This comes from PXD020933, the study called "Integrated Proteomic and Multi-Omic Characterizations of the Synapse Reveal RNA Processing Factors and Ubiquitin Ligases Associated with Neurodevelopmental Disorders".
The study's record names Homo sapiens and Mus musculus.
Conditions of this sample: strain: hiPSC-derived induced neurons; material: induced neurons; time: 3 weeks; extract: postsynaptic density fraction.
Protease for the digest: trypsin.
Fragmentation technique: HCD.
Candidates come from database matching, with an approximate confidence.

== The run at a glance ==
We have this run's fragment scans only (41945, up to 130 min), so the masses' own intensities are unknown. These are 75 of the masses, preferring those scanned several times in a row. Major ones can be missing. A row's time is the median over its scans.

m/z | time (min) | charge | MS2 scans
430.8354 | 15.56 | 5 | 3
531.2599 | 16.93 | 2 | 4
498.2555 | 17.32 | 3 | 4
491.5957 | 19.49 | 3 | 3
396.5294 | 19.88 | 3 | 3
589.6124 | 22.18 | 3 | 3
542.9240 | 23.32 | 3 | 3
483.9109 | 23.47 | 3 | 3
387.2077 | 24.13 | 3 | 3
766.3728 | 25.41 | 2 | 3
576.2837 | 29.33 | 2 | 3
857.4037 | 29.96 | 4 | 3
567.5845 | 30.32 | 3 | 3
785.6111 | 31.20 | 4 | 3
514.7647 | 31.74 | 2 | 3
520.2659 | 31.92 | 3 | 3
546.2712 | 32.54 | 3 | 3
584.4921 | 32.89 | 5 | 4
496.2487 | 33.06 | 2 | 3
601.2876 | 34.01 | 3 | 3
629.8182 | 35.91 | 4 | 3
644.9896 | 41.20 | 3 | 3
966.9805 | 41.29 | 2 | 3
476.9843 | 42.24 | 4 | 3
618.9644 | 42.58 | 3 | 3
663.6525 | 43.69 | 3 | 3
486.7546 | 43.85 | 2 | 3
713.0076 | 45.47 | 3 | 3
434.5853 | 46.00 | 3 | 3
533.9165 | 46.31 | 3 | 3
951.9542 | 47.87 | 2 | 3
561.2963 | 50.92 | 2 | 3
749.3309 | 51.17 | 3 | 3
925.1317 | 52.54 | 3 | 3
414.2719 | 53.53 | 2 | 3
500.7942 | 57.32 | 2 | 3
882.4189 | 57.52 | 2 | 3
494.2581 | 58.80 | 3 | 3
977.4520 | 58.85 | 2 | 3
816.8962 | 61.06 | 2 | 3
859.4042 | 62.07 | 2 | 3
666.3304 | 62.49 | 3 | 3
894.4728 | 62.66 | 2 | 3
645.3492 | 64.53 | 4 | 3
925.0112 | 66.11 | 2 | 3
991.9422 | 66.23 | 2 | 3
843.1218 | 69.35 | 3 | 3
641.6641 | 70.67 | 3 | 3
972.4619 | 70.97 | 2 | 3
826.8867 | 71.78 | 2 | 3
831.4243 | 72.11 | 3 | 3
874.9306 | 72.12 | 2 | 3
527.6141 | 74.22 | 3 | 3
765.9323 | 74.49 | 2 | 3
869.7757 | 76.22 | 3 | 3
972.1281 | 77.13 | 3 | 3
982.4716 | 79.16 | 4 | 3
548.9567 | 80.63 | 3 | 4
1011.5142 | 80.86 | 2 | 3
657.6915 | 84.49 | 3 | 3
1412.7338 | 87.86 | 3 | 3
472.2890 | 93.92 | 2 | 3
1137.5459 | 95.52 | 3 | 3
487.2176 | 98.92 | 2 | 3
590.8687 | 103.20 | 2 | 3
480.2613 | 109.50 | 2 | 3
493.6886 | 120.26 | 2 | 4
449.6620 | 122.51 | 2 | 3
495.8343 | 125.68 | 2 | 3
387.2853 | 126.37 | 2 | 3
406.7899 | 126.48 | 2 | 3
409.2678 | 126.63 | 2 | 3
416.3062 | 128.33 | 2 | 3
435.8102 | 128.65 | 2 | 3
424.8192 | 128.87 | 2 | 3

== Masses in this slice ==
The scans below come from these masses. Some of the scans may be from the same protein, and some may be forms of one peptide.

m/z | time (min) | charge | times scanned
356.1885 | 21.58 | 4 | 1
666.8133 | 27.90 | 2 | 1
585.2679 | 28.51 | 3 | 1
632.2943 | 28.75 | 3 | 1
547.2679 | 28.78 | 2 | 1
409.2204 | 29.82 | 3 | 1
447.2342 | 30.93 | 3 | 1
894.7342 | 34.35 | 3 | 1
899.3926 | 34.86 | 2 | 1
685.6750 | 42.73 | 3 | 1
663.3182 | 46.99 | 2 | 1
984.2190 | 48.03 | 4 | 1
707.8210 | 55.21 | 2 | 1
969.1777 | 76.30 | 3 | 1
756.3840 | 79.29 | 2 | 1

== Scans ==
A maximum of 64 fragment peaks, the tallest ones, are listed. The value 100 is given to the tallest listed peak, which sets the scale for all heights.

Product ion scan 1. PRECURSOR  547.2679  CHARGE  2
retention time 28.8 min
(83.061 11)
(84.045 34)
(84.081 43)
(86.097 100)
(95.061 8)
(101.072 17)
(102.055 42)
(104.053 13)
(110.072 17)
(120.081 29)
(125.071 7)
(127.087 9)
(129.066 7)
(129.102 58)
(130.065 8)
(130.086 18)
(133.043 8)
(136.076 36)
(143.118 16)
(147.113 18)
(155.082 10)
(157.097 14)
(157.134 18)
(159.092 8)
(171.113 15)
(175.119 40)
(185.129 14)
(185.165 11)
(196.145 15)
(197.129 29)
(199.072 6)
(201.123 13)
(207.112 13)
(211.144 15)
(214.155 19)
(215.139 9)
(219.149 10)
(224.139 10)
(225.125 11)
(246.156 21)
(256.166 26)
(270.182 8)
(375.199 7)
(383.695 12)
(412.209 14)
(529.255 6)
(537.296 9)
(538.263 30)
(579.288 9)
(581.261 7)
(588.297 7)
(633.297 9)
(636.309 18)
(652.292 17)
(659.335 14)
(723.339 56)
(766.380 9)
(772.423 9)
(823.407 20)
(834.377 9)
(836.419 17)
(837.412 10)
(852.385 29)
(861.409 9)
Top hit: QLESGGFEAR (99%)
Fragment ions:
175.119: y1 +R
246.156: y2 +A
375.199: y3 +E
579.288: y5 +GF
636.309: y6 +G
723.339: y7 +S
852.385: y8 +E
834.377: y8-H2O
224.139: b2-H2O
225.125: b2-NH3
101.072: a1
214.155: a2
538.263: precursor-H2O^2+
84.045: immonium E-H2O
86.097: immonium L/I
102.055: immonium E
120.081: immonium F

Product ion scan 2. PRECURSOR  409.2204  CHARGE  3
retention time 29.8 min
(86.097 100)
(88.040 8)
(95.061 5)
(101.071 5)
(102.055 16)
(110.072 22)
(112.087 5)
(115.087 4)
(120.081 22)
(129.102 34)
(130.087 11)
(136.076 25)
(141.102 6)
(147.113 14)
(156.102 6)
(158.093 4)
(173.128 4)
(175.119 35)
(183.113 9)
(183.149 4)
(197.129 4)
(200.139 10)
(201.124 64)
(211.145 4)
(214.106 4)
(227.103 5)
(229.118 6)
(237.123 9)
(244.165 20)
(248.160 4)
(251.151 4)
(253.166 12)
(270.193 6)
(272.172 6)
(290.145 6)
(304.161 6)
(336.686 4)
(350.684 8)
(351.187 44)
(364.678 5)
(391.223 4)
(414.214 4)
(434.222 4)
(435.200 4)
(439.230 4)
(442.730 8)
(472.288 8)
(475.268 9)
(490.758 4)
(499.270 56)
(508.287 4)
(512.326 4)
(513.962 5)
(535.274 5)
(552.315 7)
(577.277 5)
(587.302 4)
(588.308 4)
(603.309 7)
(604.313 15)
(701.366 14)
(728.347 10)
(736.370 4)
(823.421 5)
Top hit: DILRPGFHDR (99%)
Fragment ions:
175.119: y1 +R
290.145: y2 +D
214.106: y3^2+ +H
728.347: y6 +PGF
364.678: y6^2+
442.730: y7^2+ +R
499.270: y8^2+ +L
229.118: b2 +DI
158.093: y1-NH3
490.758: y8-NH3^2+
391.223: b7-H2O^2+
88.040: a1
201.124: a2
270.193: int LR
86.097: immonium L/I
110.072: immonium H
112.087: immonium R-NH3
120.081: immonium F

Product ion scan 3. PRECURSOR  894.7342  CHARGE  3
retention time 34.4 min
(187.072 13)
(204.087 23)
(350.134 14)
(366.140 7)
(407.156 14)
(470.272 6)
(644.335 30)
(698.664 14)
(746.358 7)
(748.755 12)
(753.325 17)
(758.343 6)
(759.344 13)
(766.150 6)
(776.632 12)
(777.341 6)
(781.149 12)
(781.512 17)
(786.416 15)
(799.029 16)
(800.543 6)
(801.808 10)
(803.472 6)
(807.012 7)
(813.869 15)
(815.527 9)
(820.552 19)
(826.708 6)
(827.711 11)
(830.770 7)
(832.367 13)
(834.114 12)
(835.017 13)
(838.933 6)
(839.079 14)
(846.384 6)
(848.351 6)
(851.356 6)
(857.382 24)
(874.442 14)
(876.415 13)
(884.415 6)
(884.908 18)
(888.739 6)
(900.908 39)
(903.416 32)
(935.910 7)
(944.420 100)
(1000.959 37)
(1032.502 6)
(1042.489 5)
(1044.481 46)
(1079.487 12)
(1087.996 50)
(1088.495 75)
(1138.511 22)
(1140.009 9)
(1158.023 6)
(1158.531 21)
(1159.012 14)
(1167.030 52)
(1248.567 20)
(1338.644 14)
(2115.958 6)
Top hit: DAYGTSSLSSSSNSGSYKGSDSSPTPR (99%)
Fragment ions:
470.272: y4
644.335: y6 +SS
846.384: y8 +SD
903.416: y9 +G
1338.644: y13
813.869: y16^2+ +SNS
857.382: y17^2+ +S
900.908: y18^2+ +S
944.420: y19^2+ +S
1000.959: y20^2+ +L
1044.481: y21^2+ +S
1087.996: y22^2+ +S
1138.511: y23^2+ +T
1167.030: y24^2+ +G
1248.567: y25^2+ +Y
187.072: b2 +DA
350.134: b3 +Y
407.156: b4 +G
935.910: y19-NH3^2+
1079.487: y22-NH3^2+
1158.023: y24-H2O^2+
1158.531: y24-NH3^2+
777.341: b8-H2O
888.739: precursor-H2O^3+
1088.495: y22^2+ isotope

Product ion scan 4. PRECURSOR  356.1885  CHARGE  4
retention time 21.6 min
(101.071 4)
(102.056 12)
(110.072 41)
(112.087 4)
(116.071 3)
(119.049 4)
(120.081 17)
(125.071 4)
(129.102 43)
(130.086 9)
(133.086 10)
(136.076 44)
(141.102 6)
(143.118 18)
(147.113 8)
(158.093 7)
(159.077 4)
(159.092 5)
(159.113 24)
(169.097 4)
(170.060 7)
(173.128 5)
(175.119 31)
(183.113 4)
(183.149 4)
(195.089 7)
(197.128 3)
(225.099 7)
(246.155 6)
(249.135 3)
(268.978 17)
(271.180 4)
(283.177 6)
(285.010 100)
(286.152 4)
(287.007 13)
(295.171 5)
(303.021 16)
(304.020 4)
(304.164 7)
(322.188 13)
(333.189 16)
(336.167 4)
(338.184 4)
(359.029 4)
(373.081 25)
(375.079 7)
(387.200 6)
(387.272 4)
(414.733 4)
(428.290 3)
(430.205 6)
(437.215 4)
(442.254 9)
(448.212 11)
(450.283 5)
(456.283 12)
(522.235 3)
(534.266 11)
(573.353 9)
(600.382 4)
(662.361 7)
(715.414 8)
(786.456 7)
Top hit: KHSLEVGHPDFR (85%)
Fragment ions:
175.119: y1 +R
322.188: y2 +F
437.215: y3 +D
534.266: y4 +P
336.167: y5^2+ +H
158.093: y1-NH3
249.135: b2-NH3
125.071: b2-NH3^2+
102.056: immonium E
110.072: immonium H
112.087: immonium R-NH3
120.081: immonium F

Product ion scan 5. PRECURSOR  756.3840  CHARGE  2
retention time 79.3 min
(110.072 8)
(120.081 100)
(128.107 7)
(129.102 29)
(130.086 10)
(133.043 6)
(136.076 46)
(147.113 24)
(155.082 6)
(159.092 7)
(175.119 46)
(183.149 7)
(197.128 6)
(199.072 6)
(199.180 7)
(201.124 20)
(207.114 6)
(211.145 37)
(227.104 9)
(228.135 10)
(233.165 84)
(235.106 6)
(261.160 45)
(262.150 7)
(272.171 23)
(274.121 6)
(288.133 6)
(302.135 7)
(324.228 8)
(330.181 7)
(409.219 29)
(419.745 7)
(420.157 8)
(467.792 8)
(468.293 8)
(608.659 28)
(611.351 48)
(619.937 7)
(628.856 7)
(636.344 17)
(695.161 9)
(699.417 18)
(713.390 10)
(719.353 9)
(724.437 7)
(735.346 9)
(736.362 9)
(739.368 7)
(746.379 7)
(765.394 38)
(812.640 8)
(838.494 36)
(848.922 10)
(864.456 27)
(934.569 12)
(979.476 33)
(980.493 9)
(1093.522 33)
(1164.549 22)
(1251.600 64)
Top hit: LFSANDVENIFSR (90%)
Fragment ions:
175.119: y1 +R
262.150: y2 +S
409.219: y3 +F
636.344: y5 +NI
765.394: y6 +E
864.456: y7 +V
979.476: y8 +D
1093.522: y9 +N
1164.549: y10 +A
1251.600: y11 +S
261.160: b2 +LF
330.181: b3-H2O
233.165: a2
207.114: int FS-CO
228.135: int NI
235.106: int FS
120.081: immonium F

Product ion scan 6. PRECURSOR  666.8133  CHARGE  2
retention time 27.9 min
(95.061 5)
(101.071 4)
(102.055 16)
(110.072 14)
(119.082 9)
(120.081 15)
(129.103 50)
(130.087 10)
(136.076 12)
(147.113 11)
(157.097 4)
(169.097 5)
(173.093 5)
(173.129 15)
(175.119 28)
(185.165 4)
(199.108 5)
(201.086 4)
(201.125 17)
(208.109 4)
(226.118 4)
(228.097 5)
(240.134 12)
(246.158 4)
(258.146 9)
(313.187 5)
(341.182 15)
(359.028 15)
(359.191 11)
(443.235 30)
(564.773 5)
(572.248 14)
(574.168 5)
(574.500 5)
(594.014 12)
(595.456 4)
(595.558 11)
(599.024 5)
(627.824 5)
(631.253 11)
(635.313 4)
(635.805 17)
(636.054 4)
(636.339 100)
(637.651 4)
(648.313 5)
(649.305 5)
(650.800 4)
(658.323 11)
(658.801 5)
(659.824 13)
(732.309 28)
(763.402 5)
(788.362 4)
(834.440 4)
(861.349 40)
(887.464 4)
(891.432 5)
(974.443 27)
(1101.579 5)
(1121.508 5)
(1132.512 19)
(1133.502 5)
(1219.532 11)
Top hit: LSGTIEC(cam)EGPNR (99%)
Fragment ions:
175.119: y1 +R
443.235: y4 +GPN
732.309: y6 +C(cam)E
861.349: y7 +E
974.443: y8 +I
1132.512: y10 +GT
1219.532: y11 +S
201.125: b2 +LS
258.146: b3 +G
359.191: b4 +T
240.134: b3-H2O
341.182: b4-H2O
173.129: a2
102.055: immonium E

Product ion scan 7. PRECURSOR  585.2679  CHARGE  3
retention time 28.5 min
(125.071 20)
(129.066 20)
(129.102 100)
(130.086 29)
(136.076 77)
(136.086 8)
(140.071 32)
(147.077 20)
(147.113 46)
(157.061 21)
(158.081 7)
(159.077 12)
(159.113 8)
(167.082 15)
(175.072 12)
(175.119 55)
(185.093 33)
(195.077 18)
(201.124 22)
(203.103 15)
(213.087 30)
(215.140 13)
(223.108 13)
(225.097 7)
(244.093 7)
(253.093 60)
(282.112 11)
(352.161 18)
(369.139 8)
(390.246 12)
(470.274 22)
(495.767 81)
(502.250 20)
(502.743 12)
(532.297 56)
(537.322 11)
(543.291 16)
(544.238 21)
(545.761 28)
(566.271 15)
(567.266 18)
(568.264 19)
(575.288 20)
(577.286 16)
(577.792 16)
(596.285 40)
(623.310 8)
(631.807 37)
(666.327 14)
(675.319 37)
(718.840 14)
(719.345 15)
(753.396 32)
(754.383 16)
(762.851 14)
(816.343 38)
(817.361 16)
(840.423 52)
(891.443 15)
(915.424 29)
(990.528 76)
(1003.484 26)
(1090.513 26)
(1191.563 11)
Top hit: ETSSSATSYSSEFSKR (99%)
Fragment ions:
175.119: y1 +R
390.246: y3 +SK
537.322: y4 +F
753.396: y6 +SE
840.423: y7 +S
1003.484: y8 +Y
502.250: y8^2+
1090.513: y9 +S
545.761: y9^2+
1191.563: y10 +T
596.285: y10^2+
631.807: y11^2+ +A
675.319: y12^2+ +S
718.840: y13^2+ +S
213.087: b2-H2O
203.103: a2
136.076: immonium Y
719.345: y13^2+ isotope

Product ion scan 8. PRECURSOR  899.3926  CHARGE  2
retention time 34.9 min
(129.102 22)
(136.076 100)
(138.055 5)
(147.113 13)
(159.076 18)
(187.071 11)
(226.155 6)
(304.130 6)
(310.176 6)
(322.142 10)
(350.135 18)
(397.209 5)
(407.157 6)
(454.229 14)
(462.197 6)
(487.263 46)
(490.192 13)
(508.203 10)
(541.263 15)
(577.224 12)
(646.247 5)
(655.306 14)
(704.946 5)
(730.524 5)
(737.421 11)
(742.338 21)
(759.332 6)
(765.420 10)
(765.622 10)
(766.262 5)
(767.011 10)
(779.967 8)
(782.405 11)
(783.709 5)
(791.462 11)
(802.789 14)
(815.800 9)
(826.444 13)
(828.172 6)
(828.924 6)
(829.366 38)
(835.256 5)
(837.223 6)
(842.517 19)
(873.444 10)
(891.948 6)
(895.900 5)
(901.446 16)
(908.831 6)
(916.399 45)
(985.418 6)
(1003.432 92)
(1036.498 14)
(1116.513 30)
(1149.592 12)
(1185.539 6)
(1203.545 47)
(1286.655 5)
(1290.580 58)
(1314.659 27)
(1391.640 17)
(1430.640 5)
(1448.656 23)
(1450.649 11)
Against scan 3, this peptide measures about 884.41 Da lighter. Shared peaks include that scan's b2, b3 and b4. Shifted by that mass: that scan's y13 to 454.229 (y4 here).
Top hit: DAYGTSSLSSSSNSGSYK (99%)
Fragment ions:
147.113: y1 +K
310.176: y2 +Y
397.209: y3 +S
454.229: y4 +G
541.263: y5 +S
655.306: y6 +N
742.338: y7 +S
829.366: y8 +S
916.399: y9 +S
1003.432: y10 +S
1116.513: y11 +L
1203.545: y12 +S
1290.580: y13 +S
1391.640: y14 +T
1448.656: y15 +G
187.071: b2 +DA
350.135: b3 +Y
407.157: b4 +G
508.203: b5 +T
129.102: y1-H2O
985.418: y10-H2O
1185.539: y12-H2O
1430.640: y15-H2O
490.192: b5-H2O
577.224: b6-H2O
159.076: a2
322.142: a3
136.076: immonium Y

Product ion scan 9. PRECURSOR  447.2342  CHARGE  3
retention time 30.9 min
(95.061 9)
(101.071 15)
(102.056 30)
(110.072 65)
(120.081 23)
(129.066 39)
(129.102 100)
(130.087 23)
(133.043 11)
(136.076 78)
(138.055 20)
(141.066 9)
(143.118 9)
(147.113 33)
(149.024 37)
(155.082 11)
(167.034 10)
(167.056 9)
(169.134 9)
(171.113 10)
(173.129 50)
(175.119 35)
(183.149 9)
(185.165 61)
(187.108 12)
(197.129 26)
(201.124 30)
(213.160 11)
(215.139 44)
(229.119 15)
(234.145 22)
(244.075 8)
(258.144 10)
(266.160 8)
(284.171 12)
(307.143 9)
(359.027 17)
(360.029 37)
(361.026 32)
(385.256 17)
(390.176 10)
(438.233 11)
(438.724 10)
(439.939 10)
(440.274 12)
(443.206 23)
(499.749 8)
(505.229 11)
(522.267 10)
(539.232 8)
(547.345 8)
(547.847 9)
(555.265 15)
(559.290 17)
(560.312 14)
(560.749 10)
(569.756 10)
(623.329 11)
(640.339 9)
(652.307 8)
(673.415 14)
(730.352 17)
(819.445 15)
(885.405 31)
Top hit: unassigned

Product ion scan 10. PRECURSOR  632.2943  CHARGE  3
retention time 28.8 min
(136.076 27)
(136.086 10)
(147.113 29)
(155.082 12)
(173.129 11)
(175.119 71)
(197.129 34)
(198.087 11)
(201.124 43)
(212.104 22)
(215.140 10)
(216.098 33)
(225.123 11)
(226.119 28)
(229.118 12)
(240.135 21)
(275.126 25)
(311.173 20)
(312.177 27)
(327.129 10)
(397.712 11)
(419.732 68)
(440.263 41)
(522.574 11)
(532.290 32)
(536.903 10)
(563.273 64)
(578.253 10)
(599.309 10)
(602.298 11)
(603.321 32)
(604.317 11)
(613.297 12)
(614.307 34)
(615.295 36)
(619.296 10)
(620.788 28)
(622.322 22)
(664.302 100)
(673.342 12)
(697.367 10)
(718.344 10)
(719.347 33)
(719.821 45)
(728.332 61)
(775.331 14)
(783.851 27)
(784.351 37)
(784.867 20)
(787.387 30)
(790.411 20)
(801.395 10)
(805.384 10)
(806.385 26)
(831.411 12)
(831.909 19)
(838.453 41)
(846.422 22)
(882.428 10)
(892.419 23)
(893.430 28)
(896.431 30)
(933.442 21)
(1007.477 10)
Top hit: (pyro)-QLSQQSDGDRDLQEHR (99%)
Fragment ions:
175.119: y1 +R
312.177: y2 +H
563.273: y9^2+
620.788: y10^2+ +D
664.302: y11^2+ +S
728.332: y12^2+ +Q
892.419: y15^2+ +LSQ
225.123: b2 +(pyro)-QL
719.821: y12-NH3^2+
197.129: a2

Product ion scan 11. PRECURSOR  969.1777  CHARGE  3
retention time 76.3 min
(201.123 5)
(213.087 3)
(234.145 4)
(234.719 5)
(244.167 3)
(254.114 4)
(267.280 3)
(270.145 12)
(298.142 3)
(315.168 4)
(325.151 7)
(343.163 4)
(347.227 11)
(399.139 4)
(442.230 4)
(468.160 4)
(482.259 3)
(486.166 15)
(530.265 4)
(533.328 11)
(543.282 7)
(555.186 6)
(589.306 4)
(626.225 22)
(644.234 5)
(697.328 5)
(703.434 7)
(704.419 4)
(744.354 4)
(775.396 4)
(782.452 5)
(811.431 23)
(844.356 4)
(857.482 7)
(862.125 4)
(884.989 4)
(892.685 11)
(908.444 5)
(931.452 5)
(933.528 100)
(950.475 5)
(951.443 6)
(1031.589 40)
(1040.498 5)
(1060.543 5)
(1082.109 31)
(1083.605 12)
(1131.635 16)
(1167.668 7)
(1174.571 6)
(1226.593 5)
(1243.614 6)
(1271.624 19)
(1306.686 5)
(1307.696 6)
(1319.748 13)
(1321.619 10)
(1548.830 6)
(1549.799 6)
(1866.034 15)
Top hit: C(pyrocam)SAPSSAVTPVPPASLLGSGTKPQVGLTSR (35%)
Fragment ions:
857.482: y8
884.989: y18^2+
1866.034: y19 +P
933.528: y19^2+
1031.589: y21^2+ +PV
1082.109: y22^2+ +T
1131.635: y23^2+ +V
399.139: b4
486.166: b5 +S
644.234: b7 +SA
844.356: b9 +VT
468.160: b5-H2O
555.186: b6-H2O
626.225: b7-H2O
201.123: int VT
315.168: int LGSG
343.163: int SAPS
442.230: int PSSAV

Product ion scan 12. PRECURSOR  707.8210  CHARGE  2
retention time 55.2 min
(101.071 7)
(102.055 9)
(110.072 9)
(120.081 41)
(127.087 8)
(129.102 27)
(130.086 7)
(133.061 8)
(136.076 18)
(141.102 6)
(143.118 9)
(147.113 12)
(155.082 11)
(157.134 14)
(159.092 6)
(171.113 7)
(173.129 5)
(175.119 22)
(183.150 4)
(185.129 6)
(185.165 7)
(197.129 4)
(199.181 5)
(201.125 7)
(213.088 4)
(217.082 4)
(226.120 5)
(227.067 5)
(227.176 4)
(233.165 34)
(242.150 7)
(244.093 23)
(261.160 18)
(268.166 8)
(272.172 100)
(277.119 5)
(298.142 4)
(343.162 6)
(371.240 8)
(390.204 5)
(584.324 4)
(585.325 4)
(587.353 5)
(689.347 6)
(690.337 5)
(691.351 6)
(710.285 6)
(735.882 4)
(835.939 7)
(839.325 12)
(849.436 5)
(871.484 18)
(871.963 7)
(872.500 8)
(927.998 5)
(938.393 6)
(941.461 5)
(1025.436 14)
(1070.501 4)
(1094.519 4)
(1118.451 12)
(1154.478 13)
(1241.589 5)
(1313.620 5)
Top hit: LFESVEC(cam)YDPR (99%)
Fragment ions:
175.119: y1 +R
272.172: y2 +P
710.285: y5 +C(cam)YD
839.325: y6 +E
938.393: y7 +V
1025.436: y8 +S
1154.478: y9 +E
261.160: b2 +LF
390.204: b3 +E
233.165: a2
213.088: int DP
217.082: int ES
277.119: int FE
102.055: immonium E
120.081: immonium F
136.076: immonium Y

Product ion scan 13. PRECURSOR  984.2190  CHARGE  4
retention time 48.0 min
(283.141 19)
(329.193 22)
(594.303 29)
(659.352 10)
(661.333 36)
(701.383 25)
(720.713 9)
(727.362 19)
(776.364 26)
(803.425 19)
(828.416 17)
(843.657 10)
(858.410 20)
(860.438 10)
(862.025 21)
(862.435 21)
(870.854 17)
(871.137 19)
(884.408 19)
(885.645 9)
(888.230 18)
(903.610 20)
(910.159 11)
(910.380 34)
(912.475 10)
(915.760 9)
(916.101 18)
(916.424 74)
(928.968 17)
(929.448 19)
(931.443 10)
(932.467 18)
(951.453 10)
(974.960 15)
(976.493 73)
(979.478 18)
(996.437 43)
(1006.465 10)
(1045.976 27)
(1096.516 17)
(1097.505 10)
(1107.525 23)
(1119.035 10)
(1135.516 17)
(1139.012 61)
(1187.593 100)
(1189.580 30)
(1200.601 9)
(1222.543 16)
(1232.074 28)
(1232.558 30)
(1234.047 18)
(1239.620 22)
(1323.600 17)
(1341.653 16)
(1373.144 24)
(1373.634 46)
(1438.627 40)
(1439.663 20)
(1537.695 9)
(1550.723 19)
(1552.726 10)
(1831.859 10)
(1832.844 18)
Top hit: GPTPQRPGANPNPGQSVSVVC(cam)PM(ox)EEEEEAAVAEKEPK at M+2 (90%)
Fragment ions:
701.383: y6
1200.601: y11
1831.859: y16
916.424: y16^2+
996.437: y17^2+ +C(cam)
1045.976: y18^2+ +V
1139.012: y20^2+ +SV
1232.074: y22^2+ +SV
1373.144: y25^2+ +PGQ
915.760: y25^3+
976.493: b10
1187.593: b12 +PN
594.303: b12^2+
1341.653: b14 +PG
828.416: b17^2+ +QSV
912.475: b19-H2O^2+
979.478: precursor-NH3^4+
283.141: int ANP
916.101: y25^3+ isotope
1373.634: y25^2+ isotope

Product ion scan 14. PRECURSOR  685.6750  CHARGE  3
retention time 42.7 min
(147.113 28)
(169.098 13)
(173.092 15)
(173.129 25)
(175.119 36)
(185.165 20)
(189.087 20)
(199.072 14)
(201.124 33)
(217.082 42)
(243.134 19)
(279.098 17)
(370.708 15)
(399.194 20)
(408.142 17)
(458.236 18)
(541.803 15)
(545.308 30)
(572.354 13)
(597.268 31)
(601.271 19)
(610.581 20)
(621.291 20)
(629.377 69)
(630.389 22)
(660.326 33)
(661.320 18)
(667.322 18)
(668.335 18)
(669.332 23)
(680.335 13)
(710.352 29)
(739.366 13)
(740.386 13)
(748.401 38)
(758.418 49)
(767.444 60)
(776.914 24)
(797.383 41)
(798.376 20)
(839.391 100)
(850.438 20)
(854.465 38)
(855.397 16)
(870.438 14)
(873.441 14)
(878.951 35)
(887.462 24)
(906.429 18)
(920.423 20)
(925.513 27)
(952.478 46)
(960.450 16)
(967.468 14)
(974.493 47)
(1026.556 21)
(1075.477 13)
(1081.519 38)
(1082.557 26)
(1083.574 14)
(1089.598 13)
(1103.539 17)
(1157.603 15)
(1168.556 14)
Top hit: ILC(cam)AMHAGKIYSDREYK (90%)
Fragment ions:
147.113: y1 +K
710.352: y5
960.450: y7 +YS
458.236: b4
797.383: b7 +MHA
399.194: b7^2+
873.441: b15^2+
906.429: y15-NH3^2+

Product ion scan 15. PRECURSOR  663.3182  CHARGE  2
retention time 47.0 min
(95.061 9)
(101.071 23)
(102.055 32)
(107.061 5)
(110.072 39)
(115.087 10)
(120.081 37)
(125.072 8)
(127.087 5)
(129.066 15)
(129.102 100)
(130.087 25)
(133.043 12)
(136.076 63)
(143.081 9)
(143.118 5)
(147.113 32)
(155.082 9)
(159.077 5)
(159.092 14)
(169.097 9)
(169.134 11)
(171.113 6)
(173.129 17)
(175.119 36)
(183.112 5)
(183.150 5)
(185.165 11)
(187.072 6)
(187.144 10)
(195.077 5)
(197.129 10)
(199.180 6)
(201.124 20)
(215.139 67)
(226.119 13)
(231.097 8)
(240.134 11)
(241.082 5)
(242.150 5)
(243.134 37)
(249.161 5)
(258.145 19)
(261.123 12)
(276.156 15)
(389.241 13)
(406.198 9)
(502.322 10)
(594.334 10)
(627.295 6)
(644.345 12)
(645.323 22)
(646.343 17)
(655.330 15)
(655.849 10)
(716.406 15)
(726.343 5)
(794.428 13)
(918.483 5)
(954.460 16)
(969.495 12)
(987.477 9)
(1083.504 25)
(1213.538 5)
Top hit: LEEC(cam)YEIIEK (99%)
Fragment ions:
147.113: y1 +K
276.156: y2 +E
389.241: y3 +I
502.322: y4 +I
794.428: y6 +YE
954.460: y7 +C(cam)
1083.504: y8 +E
243.134: b2 +LE
129.102: y1-H2O
130.087: y1-NH3
258.145: y2-H2O
215.139: a2
406.198: int YEI
102.055: immonium E
133.043: immonium C(cam)
136.076: immonium Y

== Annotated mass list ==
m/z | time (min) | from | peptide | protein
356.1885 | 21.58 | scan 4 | KHSLEVGHPDFR | -
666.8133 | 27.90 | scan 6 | LSGTIEC(cam)EGPNR | ATP8A2
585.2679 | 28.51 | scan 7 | ETSSSATSYSSEFSKR | EXOC7
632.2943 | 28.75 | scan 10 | (pyro)-QLSQQSDGDRDLQEHR | EXOC8
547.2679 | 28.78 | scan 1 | QLESGGFEAR | EXOC8
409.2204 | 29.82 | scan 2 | DILRPGFHDR | SOS1
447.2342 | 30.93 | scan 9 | not assigned | -
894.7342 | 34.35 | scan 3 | DAYGTSSLSSSSNSGSYKGSDSSPTPR | SNPH
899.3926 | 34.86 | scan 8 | DAYGTSSLSSSSNSGSYK | SNPH
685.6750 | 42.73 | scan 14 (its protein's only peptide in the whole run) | ILC(cam)AMHAGKIYSDREYK | Neb (rests on one peptide)
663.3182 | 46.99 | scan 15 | LEEC(cam)YEIIEK | ATP8A2
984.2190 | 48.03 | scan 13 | GPTPQRPGANPNPGQSVSVVC(cam)PM(ox)EEEEEAAVAEKEPK at M+2 | SNPH
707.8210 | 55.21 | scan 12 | LFESVEC(cam)YDPR | GAN
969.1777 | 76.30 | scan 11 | C(pyrocam)SAPSSAVTPVPPASLLGSGTKPQVGLTSR (only a guess) | MAST1, if the peptide is right
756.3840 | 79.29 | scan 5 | LFSANDVENIFSR | SOS1

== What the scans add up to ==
- Scans 1 and 10: 2 peptides of Exocyst complex component 8 (EXOC8, Q8IYI6). These scans cover residues 16-25 and 30-45 of its 725 residues.
- Scans 2 and 5: 2 peptides of Son of sevenless homolog 1 (SOS1, Q07889). These scans cover residues 236-248 and 301-310 of its 1333 residues.
- Scans 3, 8 and 13: 3 peptides of Syntaphilin (SNPH, O15079). These scans cover residues 27-53 and 382-418 of its 494 residues.
- Scans 6 and 15: 2 peptides of Phospholipid-transporting ATPase IB (ATP8A2, Q9NTI2). These scans cover residues 234-245 and 660-669 of its 1188 residues.